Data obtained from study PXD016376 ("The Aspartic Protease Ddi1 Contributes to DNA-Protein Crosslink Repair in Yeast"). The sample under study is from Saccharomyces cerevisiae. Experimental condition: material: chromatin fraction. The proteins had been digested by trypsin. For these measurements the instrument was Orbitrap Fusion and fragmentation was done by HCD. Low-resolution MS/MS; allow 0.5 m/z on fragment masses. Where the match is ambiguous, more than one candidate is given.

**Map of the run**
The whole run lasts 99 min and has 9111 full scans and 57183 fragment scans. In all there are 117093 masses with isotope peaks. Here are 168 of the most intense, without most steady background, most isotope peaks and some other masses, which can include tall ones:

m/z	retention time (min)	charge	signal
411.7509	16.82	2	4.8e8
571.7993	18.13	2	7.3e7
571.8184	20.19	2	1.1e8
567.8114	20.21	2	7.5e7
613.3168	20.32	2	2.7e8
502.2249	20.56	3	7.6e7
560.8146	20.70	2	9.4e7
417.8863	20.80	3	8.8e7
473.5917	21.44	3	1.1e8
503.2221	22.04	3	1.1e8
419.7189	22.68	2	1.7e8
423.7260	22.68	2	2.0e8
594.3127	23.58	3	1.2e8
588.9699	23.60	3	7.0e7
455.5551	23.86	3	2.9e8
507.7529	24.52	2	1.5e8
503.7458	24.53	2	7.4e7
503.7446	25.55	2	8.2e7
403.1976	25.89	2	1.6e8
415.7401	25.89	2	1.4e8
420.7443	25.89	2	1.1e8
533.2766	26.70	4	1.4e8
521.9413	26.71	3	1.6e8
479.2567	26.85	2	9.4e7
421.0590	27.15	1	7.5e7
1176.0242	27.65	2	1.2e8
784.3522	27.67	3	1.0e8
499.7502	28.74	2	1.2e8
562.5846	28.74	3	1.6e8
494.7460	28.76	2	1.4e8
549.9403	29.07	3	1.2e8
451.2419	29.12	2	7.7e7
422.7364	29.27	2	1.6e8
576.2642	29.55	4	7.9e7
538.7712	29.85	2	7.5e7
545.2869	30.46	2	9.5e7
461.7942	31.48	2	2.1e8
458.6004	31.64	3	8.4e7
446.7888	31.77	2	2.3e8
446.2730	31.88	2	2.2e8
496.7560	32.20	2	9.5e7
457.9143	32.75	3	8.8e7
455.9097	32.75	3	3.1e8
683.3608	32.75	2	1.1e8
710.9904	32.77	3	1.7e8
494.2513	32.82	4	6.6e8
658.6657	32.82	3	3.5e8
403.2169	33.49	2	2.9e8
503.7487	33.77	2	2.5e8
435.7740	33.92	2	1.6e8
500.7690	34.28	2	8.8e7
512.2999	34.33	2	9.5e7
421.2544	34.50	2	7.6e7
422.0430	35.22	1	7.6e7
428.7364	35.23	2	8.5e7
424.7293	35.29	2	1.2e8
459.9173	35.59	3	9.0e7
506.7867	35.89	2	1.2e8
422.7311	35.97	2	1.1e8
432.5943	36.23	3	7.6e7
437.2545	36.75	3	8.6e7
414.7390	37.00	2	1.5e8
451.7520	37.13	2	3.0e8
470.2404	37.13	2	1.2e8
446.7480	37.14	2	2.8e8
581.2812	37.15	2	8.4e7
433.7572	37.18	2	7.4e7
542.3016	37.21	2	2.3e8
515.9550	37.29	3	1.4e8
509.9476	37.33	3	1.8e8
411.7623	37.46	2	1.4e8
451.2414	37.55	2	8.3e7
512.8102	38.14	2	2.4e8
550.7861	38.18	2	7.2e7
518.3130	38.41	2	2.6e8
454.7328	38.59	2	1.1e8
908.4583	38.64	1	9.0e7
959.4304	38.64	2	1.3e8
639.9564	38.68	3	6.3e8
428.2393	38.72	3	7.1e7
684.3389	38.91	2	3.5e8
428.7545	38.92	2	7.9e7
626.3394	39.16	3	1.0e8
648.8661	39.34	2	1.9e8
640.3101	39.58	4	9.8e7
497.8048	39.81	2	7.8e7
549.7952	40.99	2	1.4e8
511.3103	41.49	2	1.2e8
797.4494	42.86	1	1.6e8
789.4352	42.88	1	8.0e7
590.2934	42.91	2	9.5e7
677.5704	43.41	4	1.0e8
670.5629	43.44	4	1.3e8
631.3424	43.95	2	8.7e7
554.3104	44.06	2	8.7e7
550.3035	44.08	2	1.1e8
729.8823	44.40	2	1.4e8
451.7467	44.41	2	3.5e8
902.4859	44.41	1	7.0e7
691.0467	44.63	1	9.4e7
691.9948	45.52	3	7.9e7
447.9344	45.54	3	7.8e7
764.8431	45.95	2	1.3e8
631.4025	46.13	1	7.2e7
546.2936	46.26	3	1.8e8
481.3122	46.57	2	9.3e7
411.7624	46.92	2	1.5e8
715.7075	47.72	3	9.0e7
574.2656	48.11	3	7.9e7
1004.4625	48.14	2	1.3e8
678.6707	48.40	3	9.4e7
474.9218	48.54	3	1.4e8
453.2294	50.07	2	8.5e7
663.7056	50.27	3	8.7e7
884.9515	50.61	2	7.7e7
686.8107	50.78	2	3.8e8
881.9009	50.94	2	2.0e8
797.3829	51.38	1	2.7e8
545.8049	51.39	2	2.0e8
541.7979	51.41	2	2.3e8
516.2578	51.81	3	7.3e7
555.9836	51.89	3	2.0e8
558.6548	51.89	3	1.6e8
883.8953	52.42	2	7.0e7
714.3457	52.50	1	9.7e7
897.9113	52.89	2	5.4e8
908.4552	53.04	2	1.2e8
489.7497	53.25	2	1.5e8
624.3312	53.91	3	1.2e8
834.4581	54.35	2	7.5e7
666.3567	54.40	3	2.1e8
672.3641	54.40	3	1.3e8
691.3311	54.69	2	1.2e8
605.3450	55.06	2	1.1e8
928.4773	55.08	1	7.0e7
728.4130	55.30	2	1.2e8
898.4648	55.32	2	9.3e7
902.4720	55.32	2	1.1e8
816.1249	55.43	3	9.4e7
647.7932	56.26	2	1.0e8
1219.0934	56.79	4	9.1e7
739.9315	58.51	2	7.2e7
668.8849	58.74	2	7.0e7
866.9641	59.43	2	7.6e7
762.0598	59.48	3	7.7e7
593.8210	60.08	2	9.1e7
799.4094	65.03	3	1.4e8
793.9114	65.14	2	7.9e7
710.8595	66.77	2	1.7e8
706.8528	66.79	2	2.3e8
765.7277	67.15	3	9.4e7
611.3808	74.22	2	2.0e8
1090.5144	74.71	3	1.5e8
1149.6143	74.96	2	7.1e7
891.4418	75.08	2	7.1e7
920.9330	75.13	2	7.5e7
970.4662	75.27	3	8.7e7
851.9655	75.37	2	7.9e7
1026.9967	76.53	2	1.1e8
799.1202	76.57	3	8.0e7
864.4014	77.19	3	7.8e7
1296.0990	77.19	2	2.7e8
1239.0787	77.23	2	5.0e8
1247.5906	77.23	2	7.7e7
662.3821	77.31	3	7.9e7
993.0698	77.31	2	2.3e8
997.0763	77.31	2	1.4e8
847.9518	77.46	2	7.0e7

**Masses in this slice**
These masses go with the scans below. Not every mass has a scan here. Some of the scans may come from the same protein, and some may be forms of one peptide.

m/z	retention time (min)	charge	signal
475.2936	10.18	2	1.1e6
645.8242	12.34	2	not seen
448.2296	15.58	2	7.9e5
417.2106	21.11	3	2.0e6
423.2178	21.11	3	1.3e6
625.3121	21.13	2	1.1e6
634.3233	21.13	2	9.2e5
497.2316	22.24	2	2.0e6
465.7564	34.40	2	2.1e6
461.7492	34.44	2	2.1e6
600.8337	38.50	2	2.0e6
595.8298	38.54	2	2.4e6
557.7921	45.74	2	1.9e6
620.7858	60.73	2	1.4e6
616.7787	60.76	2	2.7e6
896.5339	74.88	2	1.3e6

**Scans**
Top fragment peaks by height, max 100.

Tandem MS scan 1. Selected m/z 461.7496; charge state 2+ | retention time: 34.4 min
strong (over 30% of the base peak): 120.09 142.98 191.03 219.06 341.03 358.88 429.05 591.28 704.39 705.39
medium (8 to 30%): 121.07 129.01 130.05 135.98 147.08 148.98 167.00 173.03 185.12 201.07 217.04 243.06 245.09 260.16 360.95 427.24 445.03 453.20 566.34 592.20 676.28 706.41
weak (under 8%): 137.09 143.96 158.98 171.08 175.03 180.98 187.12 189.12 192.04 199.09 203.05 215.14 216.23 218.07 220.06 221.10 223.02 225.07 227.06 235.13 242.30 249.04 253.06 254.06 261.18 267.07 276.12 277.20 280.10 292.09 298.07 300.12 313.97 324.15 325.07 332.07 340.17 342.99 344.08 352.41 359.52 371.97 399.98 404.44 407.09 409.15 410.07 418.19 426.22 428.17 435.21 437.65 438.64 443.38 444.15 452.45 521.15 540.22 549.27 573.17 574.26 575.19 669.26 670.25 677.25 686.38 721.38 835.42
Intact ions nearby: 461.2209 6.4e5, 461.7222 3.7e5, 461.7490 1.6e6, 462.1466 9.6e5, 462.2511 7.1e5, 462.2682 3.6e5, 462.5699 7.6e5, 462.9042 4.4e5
Peak identities:
| m/z | ion |
|---|---|
| 147.08 | y1 +K |
| 260.16 | y2 +L |
| 591.28 | y5 +ETT |
| 704.39 | y6 +L |
| 835.42 | y7 +M |
| 219.06 | b2 +SM |
| 332.07 | b3 +L |
| 129.01 | y1-H2O |
| 243.06 | y2-NH3 |
| 686.38 | y6-H2O |
| 201.07 | b2-H2O |
| 191.03 | a2 |
| 592.20 | y5 M+1 |
| 705.39 | y6 M+1 |
Proposed peptide: SMLETTLK (confidence 0.98)

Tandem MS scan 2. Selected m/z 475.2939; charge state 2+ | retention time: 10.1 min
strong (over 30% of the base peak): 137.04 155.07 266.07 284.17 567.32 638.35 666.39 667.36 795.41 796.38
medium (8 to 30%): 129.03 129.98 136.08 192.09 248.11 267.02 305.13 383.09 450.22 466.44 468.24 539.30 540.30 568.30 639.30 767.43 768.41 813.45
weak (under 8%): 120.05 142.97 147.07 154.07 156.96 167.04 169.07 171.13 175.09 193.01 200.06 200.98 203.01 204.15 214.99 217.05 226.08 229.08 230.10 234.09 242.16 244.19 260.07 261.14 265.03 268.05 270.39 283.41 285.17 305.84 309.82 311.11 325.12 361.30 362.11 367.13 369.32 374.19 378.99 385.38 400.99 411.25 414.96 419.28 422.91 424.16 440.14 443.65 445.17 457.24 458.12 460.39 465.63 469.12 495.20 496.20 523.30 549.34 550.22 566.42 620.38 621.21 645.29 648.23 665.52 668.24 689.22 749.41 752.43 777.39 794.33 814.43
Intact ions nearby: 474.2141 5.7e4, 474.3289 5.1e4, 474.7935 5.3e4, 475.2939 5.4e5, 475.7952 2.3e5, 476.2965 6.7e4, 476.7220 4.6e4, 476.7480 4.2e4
Peak identities:
| m/z | ion |
|---|---|
| 155.07 | y1 +K[+8.0142] |
| 284.17 | y2 +E |
| 383.09 | y3 +V |
| 367.13 | b3 +R[+10.0083]LS |
| 468.24 | b4 +T |
| 567.32 | b5 +V |
| 666.39 | b6 +V |
| 795.41 | b7 +E |
| 137.04 | y1-H2O |
| 450.22 | b4-H2O |
| 549.34 | b5-H2O |
| 777.39 | b7-H2O |
| 539.30 | a5 |
| 767.43 | a7 |
| 466.44 | precursor-H2O++ |
| 469.12 | b4 M+1 |
| 568.30 | b5 M+1 |
| 667.36 | b6 M+1 |
| 796.38 | b7 M+1 |
Proposed peptide: R[+10.0083]LSTVVEK[+8.0142] (confidence 0.99)

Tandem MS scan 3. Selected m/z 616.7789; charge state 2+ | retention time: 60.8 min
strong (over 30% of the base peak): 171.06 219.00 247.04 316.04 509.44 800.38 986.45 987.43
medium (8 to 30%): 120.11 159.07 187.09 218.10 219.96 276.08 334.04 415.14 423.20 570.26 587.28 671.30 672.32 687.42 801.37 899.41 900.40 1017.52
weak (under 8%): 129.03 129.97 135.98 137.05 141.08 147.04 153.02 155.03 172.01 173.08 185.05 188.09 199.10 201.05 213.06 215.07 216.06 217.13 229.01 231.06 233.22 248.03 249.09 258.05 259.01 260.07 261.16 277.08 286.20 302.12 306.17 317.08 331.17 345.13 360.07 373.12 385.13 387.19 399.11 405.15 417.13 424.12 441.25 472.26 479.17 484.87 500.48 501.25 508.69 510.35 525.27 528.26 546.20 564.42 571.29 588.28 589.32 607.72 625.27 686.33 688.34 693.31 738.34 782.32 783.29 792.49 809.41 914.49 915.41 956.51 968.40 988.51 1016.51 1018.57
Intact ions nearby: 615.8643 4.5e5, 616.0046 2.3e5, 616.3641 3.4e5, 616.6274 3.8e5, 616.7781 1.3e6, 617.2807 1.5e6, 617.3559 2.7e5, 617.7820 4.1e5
Peak identities:
| m/z | ion |
|---|---|
| 147.04 | y1 +K |
| 276.08 | y2 +E |
| 423.20 | y3 +F |
| 570.26 | y4 +F |
| 671.30 | y5 +T |
| 800.38 | y6 +E |
| 899.41 | y7 +V |
| 986.45 | y8 +S |
| 247.04 | b2 +DM |
| 334.04 | b3 +S |
| 129.03 | y1-H2O |
| 968.40 | y8-H2O |
| 229.01 | b2-H2O |
| 316.04 | b3-H2O |
| 415.14 | b4-H2O |
| 219.00 | a2 |
| 306.17 | a3 |
| 120.11 | F immonium |
| 424.12 | y3 M+1 |
| 571.29 | y4 M+1 |
| 672.32 | y5 M+1 |
| 801.37 | y6 M+1 |
| 900.40 | y7 M+1 |
| 987.43 | y8 M+1 |
Proposed peptide: DMSVETFFEK (confidence 0.99)

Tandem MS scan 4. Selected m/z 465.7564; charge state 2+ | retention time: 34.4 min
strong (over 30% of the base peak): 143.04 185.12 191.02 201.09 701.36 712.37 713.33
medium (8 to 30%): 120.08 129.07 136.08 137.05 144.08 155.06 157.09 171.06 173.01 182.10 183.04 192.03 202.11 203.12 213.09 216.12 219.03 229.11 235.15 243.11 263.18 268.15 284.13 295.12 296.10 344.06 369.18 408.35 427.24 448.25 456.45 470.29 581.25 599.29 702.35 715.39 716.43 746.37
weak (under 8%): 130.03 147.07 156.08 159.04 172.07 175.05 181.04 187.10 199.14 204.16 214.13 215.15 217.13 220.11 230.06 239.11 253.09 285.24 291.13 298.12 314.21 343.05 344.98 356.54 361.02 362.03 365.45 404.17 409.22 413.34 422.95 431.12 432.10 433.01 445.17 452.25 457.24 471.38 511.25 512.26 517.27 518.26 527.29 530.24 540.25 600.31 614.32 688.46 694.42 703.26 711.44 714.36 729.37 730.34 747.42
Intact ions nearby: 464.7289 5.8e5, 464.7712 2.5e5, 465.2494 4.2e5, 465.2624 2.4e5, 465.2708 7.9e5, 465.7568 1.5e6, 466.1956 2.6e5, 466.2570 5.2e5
Against scan 1, this peptide measures about 8.01 Da heavier. Shared peaks include that scan's b2. Shifted by that mass: that scan's y1 to 155.06, y2 to 268.15, y5 to 599.29, y6 to 712.37.
Peak identities:
| m/z | ion |
|---|---|
| 155.06 | y1 +K[+8.0142] |
| 268.15 | y2 +L |
| 369.18 | y3 +T |
| 470.29 | y4 +T |
| 599.29 | y5 +E |
| 712.37 | y6 +L |
| 219.03 | b2 +SM |
| 137.05 | y1-H2O |
| 452.25 | y4-H2O |
| 581.25 | y5-H2O |
| 694.42 | y6-H2O |
| 201.09 | b2-H2O |
| 191.02 | a2 |
| 471.38 | y4 M+1 |
| 600.31 | y5 M+1 |
| 713.33 | y6 M+1 |
Proposed peptide: SMLETTLK[+8.0142] (confidence 0.99)

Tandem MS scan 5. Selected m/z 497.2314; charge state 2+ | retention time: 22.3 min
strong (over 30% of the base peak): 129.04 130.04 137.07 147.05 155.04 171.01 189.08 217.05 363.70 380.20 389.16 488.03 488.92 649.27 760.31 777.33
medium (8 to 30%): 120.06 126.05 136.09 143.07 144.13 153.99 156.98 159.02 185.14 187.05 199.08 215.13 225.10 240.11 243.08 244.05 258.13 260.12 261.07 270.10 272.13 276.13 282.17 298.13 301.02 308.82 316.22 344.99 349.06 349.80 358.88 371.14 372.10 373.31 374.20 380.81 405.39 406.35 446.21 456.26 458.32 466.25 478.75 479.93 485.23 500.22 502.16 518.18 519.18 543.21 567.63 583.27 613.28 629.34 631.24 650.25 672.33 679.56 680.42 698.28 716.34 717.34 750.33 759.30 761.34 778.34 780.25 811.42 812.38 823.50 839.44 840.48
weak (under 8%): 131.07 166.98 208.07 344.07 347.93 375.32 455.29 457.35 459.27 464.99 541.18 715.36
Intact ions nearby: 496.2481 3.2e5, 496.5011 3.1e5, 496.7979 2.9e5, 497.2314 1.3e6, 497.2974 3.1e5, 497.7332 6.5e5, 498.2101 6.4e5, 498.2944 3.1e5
Peak identities:
| m/z | ion |
|---|---|
| 147.05 | y1 +K |
| 276.13 | y2 +E |
| 389.16 | y3 +L |
| 518.18 | y4 +E |
| 649.27 | y5 +M |
| 777.33 | y6 +Q |
| 217.05 | b2 +SE |
| 129.04 | y1-H2O |
| 258.13 | y2-H2O |
| 371.14 | y3-H2O |
| 500.22 | y4-H2O |
| 631.24 | y5-H2O |
| 759.30 | y6-H2O |
| 199.08 | b2-H2O |
| 189.08 | a2 |
| 488.03 | precursor-H2O++ |
| 519.18 | y4 M+1 |
| 650.25 | y5 M+1 |
| 778.34 | y6 M+1 |
Proposed peptide: SEQMELEK (confidence 0.99)

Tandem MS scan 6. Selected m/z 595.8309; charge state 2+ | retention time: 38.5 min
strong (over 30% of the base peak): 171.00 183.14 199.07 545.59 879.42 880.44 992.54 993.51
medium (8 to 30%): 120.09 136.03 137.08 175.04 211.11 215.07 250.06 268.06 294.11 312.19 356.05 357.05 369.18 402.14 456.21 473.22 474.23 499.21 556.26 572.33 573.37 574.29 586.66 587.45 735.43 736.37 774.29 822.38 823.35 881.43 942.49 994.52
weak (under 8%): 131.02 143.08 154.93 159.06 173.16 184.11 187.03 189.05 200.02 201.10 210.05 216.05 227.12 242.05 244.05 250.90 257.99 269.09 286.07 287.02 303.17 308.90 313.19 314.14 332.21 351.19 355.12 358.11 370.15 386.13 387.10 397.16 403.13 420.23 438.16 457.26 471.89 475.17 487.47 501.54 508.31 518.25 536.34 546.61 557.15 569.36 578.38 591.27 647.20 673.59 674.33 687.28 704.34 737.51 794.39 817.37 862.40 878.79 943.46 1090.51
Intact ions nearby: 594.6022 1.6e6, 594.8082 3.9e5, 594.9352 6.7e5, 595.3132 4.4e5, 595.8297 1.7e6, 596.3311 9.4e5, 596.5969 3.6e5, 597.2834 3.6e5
Peak identities:
| m/z | ion |
|---|---|
| 175.04 | y1 +R |
| 303.17 | y2 +Q |
| 402.14 | y3 +V |
| 473.22 | y4 +A |
| 572.33 | y5 +V |
| 735.43 | y6 +Y |
| 822.38 | y7 +S |
| 879.42 | y8 +G |
| 992.54 | y9 +L |
| 545.59 | y10++ +P |
| 199.07 | b2 +TP |
| 312.19 | b3 +L |
| 369.18 | b4 +G |
| 456.21 | b5 +S |
| 286.07 | y2-NH3 |
| 862.40 | y8-NH3 |
| 294.11 | b3-H2O |
| 351.19 | b4-H2O |
| 438.16 | b5-H2O |
| 171.00 | a2 |
| 591.27 | a6 |
| 586.66 | precursor-H2O++ |
| 136.03 | Y immonium |
| 573.37 | y5 M+1 |
| 736.37 | y6 M+1 |
| 823.35 | y7 M+1 |
| 880.44 | y8 M+1 |
| 993.51 | y9 M+1 |
Proposed peptide: TPLGSYVAVQR (confidence 0.99)

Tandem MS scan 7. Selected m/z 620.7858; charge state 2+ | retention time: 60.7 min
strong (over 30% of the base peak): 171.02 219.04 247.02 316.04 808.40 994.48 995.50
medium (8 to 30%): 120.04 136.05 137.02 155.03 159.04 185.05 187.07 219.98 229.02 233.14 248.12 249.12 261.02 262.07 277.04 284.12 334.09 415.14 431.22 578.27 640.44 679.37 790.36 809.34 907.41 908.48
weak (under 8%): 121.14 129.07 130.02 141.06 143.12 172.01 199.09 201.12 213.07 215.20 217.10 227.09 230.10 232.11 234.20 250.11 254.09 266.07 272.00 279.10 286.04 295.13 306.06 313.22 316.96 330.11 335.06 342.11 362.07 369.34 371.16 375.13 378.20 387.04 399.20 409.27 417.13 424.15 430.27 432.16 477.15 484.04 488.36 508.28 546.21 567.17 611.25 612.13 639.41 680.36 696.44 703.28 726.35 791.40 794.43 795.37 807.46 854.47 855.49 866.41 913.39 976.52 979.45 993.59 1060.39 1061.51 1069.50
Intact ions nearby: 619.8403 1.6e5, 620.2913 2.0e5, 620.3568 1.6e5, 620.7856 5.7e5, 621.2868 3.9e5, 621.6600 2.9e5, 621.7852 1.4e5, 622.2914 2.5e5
Relative to scan 3, this peptide measures about 8.01 Da heavier. Recurring here: that scan's b2 and b3. Shifted by that mass: that scan's y1 to 155.03, y2 to 284.12, y3 to 431.22, y4 to 578.27, y5 to 679.37.
Peak identities:
| m/z | ion |
|---|---|
| 155.03 | y1 +K[+8.0142] |
| 284.12 | y2 +E |
| 431.22 | y3 +F |
| 578.27 | y4 +F |
| 679.37 | y5 +T |
| 808.40 | y6 +E |
| 907.41 | y7 +V |
| 994.48 | y8 +S |
| 247.02 | b2 +DM |
| 334.09 | b3 +S |
| 790.36 | y6-H2O |
| 976.52 | y8-H2O |
| 229.02 | b2-H2O |
| 316.04 | b3-H2O |
| 415.14 | b4-H2O |
| 219.04 | a2 |
| 306.06 | a3 |
| 120.04 | F immonium |
| 432.16 | y3 M+1 |
| 680.36 | y5 M+1 |
| 809.34 | y6 M+1 |
| 908.48 | y7 M+1 |
| 995.50 | y8 M+1 |
Proposed peptide: DMSVETFFEK[+8.0142] (confidence 0.99)

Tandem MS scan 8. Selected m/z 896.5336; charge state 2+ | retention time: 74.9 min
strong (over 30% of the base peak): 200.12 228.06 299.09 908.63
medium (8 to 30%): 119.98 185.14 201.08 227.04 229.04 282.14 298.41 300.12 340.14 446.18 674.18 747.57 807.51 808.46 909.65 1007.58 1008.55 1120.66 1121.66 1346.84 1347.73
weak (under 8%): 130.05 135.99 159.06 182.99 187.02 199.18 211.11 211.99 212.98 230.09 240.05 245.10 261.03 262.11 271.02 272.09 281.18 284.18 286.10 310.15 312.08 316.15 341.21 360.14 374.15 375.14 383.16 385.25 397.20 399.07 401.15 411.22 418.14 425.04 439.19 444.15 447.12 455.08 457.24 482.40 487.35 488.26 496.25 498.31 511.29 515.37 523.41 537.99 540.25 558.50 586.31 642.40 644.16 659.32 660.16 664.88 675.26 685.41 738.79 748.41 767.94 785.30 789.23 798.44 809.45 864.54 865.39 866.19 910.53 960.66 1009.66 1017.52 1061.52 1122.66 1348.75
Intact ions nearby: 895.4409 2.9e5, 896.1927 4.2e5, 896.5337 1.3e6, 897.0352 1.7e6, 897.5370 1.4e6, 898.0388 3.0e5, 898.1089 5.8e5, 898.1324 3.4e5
Peak identities:
| m/z | ion |
|---|---|
| 185.14 | y1 +R[+10.0083] |
| 385.25 | y3 +SL |
| 498.31 | y4 +I |
| 807.51 | y7 +PVI |
| 908.63 | y8 +T |
| 1007.58 | y9 +V |
| 1120.66 | y10 +L |
| 1346.84 | y12 +PE |
| 674.18 | y12++ |
| 747.57 | y13++ +F |
| 228.06 | b2 +NI |
| 299.09 | b3 +A |
| 446.18 | b4 +F |
| 785.30 | b7 +PEL |
| 211.11 | b2-NH3 |
| 282.14 | b3-NH3 |
| 200.12 | a2 |
| 418.14 | a4 |
| 119.98 | F immonium |
| 447.12 | b4 M+1 |
| 808.46 | y7 M+1 |
| 909.65 | y8 M+1 |
| 1008.55 | y9 M+1 |
| 1121.66 | y10 M+1 |
| 1347.73 | y12 M+1 |
Proposed peptide: NIAFPELVTPVIISLR[+10.0083] (confidence 0.99)

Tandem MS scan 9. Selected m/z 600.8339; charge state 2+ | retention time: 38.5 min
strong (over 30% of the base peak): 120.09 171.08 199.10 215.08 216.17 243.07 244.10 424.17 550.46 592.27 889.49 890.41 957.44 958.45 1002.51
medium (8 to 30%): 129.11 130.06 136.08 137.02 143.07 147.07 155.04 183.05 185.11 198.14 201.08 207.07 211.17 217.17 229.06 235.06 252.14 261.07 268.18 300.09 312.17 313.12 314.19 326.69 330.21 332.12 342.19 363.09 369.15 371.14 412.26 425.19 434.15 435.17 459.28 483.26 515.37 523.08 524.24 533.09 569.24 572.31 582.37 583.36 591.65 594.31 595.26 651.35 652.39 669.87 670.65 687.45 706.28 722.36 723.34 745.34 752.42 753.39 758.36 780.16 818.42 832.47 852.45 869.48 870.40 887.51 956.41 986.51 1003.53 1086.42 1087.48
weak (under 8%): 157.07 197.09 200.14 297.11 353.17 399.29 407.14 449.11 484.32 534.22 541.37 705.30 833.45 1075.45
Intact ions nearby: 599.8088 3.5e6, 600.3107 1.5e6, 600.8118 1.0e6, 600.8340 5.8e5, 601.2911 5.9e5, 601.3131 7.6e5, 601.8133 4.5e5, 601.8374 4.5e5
Against scan 6, this peptide measures about 10.01 Da heavier. Shared peaks include that scan's b2, b3 and b4. Moved by the same mass: scan 6's y1 to 185.11, y2 to 313.12, y3 to 412.26, y4 to 483.26, y5 to 582.37.
Peak identities:
| m/z | ion |
|---|---|
| 185.11 | y1 +R[+10.0083] |
| 313.12 | y2 +Q |
| 412.26 | y3 +V |
| 483.26 | y4 +A |
| 582.37 | y5 +V |
| 745.34 | y6 +Y |
| 832.47 | y7 +S |
| 889.49 | y8 +G |
| 1002.51 | y9 +L |
| 550.46 | y10++ +P |
| 199.10 | b2 +TP |
| 312.17 | b3 +L |
| 369.15 | b4 +G |
| 541.37 | y10-H2O++ |
| 171.08 | a2 |
| 136.08 | Y immonium |
| 484.32 | y4 M+1 |
| 583.36 | y5 M+1 |
| 833.45 | y7 M+1 |
| 890.41 | y8 M+1 |
| 1003.53 | y9 M+1 |
Proposed peptide: TPLGSYVAVQR[+10.0083] (confidence 0.99)

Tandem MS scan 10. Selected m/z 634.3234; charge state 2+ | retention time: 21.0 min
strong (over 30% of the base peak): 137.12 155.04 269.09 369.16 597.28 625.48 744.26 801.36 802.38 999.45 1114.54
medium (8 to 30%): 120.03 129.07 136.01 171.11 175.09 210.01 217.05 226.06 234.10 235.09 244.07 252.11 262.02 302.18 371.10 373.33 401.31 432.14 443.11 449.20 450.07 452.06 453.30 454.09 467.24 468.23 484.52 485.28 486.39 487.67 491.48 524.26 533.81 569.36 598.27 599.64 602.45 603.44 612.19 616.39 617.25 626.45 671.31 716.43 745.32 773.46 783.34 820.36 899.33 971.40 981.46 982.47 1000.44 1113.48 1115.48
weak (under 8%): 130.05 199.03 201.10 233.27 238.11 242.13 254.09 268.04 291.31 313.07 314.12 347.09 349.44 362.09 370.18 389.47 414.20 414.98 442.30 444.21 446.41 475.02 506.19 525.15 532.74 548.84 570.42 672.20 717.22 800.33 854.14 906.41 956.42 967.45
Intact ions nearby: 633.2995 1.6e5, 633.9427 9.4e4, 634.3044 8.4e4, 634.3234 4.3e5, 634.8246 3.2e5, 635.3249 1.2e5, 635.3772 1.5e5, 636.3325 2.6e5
Peak identities:
| m/z | ion |
|---|---|
| 155.04 | y1 +K[+8.0142] |
| 269.09 | y2 +N |
| 370.18 | y3 +T |
| 467.24 | y4 +P |
| 524.26 | y5 +G |
| 671.31 | y6 +F |
| 800.33 | y7 +E |
| 899.33 | y8 +V |
| 254.09 | b2 +R[+10.0083]S |
| 369.16 | b3 +D |
| 468.23 | b4 +V |
| 597.28 | b5 +E |
| 744.26 | b6 +F |
| 801.36 | b7 +G |
| 999.45 | b9 +PT |
| 1113.48 | b10 +N |
| 137.12 | y1-H2O |
| 252.11 | y2-NH3 |
| 449.20 | y4-H2O |
| 506.19 | y5-H2O |
| 981.46 | b9-H2O |
| 982.47 | b9-NH3 |
| 226.06 | a2 |
| 783.34 | b7-H2O or y7-NH3 |
| 625.48 | precursor-H2O++ |
| 120.03 | F immonium |
| 525.15 | y5 M+1 |
| 672.20 | y6 M+1 |
| 745.32 | b6 M+1 |
| 802.38 | b7 M+1 |
| 1000.44 | b9 M+1 |
Proposed peptide: R[+10.0083]SDVEFGPTNK[+8.0142] (confidence 0.99)

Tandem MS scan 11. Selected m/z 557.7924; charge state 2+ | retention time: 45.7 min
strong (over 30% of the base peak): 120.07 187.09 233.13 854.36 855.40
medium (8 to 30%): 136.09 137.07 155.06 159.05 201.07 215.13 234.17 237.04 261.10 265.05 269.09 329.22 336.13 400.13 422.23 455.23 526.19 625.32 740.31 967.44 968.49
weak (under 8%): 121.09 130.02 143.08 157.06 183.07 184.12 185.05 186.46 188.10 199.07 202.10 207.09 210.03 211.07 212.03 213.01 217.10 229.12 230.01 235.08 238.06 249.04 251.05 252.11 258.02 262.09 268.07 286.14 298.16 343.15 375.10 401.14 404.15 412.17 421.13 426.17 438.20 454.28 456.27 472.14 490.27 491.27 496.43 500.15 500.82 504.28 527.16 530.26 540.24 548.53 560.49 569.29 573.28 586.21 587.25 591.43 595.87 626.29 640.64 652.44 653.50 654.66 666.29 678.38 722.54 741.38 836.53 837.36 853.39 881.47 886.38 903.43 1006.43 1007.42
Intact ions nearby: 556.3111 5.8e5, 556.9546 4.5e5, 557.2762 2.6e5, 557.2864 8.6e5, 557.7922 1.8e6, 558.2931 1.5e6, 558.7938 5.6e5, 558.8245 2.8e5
Peak identities:
| m/z | ion |
|---|---|
| 155.06 | y1 +K[+8.0142] |
| 269.09 | y2 +N |
| 455.23 | y3 +W |
| 526.19 | y4 +A |
| 625.32 | y5 +V |
| 740.31 | y6 +D |
| 854.36 | y7 +N |
| 967.44 | y8 +L |
| 261.10 | b2 +FL |
| 375.10 | b3 +N |
| 137.07 | y1-H2O |
| 252.11 | y2-NH3 |
| 438.20 | y3-NH3 |
| 837.36 | y7-NH3 |
| 472.14 | b4-H2O |
| 233.13 | a2 |
| 159.05 | W immonium |
| 456.27 | y3 M+1 |
| 527.16 | y4 M+1 |
| 626.29 | y5 M+1 |
| 741.38 | y6 M+1 |
| 855.40 | y7 M+1 |
Proposed peptide: FLNDVAWNK[+8.0142] (confidence 0.99)

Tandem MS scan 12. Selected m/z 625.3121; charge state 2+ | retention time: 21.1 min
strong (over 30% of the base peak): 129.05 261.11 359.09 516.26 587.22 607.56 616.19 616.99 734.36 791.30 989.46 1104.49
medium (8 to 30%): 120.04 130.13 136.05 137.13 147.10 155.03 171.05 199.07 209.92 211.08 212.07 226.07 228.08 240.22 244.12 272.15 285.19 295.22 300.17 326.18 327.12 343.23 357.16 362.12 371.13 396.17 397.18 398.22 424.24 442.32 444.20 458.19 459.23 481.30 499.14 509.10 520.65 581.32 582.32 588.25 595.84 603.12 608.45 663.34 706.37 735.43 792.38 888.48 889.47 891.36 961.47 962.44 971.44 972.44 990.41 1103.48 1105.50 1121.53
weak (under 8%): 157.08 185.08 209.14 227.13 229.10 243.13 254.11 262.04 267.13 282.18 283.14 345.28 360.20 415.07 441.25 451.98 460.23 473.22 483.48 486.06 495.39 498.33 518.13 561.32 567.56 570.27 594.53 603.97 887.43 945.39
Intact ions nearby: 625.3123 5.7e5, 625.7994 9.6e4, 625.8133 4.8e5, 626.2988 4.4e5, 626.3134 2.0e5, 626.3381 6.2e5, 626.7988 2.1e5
Peak identities:
| m/z | ion |
|---|---|
| 147.10 | y1 +K |
| 261.11 | y2 +N |
| 362.12 | y3 +T |
| 459.23 | y4 +P |
| 516.26 | y5 +G |
| 663.34 | y6 +F |
| 792.38 | y7 +E |
| 891.36 | y8 +V |
| 244.12 | b2 +RS |
| 359.09 | b3 +D |
| 458.19 | b4 +V |
| 587.22 | b5 +E |
| 734.36 | b6 +F |
| 791.30 | b7 +G |
| 888.48 | b8 +P |
| 989.46 | b9 +T |
| 1103.48 | b10 +N |
| 243.13 | y2-H2O |
| 498.33 | y5-H2O |
| 226.07 | b2-H2O |
| 570.27 | b5-NH3 |
| 971.44 | b9-H2O |
| 129.05 | a1 |
| 706.37 | a6 |
| 961.47 | a9 |
| 616.19 | precursor-H2O++ |
| 120.04 | F immonium |
| 360.20 | b3 M+1 |
| 460.23 | y4 M+1 |
| 588.25 | b5 M+1 |
| 735.43 | b6 M+1 |
| 990.41 | b9 M+1 |
Proposed peptide: RSDVEFGPTNK (confidence 0.99)

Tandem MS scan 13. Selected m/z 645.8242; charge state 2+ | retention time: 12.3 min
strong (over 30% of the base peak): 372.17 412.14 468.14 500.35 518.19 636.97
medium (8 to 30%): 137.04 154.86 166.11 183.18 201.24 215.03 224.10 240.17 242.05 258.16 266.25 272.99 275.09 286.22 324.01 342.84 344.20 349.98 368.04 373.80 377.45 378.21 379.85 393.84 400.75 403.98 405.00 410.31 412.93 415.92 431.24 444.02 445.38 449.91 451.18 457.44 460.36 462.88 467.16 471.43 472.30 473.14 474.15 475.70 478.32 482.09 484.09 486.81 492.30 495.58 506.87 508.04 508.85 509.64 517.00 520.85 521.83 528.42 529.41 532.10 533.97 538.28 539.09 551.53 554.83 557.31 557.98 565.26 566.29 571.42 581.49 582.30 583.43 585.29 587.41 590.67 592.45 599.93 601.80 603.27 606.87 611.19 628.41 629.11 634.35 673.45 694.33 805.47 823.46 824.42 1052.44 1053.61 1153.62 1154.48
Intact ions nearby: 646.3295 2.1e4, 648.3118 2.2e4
Peak identities:
| m/z | ion |
|---|---|
| 154.86 | y1 +K[+8.0142] |
| 242.05 | y2 +S |
| 468.14 | y4 +PE |
| 1052.44 | y9 |
| 1153.62 | y10 +T |
| 368.04 | b3 +HTE |
| 467.16 | b4 +V |
| 566.29 | b5 +V |
| 694.33 | b6 +Q |
| 823.46 | b7 +E |
| 412.14 | b7++ |
| 137.04 | y1-H2O |
| 349.98 | b3-H2O |
| 636.97 | precursor-H2O++ |
| 1154.48 | y10 M+1 |
Proposed peptide: HTEVVQEPESK[+8.0142] (confidence 0.99)

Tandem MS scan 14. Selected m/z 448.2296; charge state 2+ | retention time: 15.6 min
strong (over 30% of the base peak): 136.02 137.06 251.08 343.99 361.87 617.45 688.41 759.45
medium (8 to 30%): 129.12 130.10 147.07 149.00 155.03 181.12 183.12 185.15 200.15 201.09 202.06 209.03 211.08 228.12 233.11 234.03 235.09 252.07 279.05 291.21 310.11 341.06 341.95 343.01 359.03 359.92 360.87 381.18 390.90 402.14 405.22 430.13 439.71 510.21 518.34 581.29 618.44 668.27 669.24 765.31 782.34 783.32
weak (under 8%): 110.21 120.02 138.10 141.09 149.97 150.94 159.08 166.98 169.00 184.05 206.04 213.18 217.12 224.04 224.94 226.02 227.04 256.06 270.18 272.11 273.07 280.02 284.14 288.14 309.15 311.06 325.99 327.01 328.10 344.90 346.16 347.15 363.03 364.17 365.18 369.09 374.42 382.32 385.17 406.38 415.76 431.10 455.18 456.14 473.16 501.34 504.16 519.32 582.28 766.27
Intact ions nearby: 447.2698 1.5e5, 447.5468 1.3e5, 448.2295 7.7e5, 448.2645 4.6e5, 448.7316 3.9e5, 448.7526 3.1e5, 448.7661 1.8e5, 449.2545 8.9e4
Peak identities:
| m/z | ion |
|---|---|
| 147.07 | y1 +K |
| 310.11 | y2 +Y |
| 381.18 | y3 +A |
| 510.21 | y4 +E |
| 581.29 | y5 +A |
| 291.21 | y5++ |
| 668.27 | y6 +S |
| 782.34 | y7 +N |
| 228.12 | b2 +IN |
| 129.12 | y1-H2O |
| 765.31 | y7-NH3 |
| 211.08 | b2-NH3 |
| 369.09 | b4-NH3 |
| 200.15 | a2 |
| 136.02 | Y immonium |
| 382.32 | y3 M+1 |
| 582.28 | y5 M+1 |
| 669.24 | y6 M+1 |
| 766.27 | y7-NH3 M+1 |
| 783.32 | y7 M+1 |
Proposed peptide: INSAEAYK (confidence 0.99)

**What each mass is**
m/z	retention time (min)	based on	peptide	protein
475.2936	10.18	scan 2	R[+10.0083]LSTVVEK[+8.0142]	NOC2
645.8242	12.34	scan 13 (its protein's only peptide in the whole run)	HTEVVQEPESK[+8.0142]	APL1 (rests on one peptide)
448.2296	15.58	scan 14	INSAEAYK	NOC2
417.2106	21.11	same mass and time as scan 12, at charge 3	RSDVEFGPTNK	NOC2
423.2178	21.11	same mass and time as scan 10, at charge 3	R[+10.0083]SDVEFGPTNK[+8.0142]	NOC2
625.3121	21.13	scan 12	RSDVEFGPTNK	NOC2
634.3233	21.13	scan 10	R[+10.0083]SDVEFGPTNK[+8.0142]	NOC2
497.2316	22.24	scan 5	SEQMELEK	NOC2
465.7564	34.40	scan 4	SMLETTLK[+8.0142]	NOC2
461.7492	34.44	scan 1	SMLETTLK	NOC2
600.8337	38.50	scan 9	TPLGSYVAVQR[+10.0083]	NOC2
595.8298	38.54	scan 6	TPLGSYVAVQR	NOC2
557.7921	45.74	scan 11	FLNDVAWNK[+8.0142]	NOC2
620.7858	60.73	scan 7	DMSVETFFEK[+8.0142]	NOC2
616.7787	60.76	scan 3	DMSVETFFEK	NOC2
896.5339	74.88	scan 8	NIAFPELVTPVIISLR[+10.0083]	NOC2

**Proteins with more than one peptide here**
- Scans 1, 2, 3, 4, 5, 6, 7, 8, 9, 10, 11, 12 and 14: 9 peptides of Nucleolar complex protein 2 (NOC2, P39744). These scans cover residues 68-77, 166-173, 352-359, 427-434, 581-596, 610-617, 629-639 and 645-664 of its 710 residues.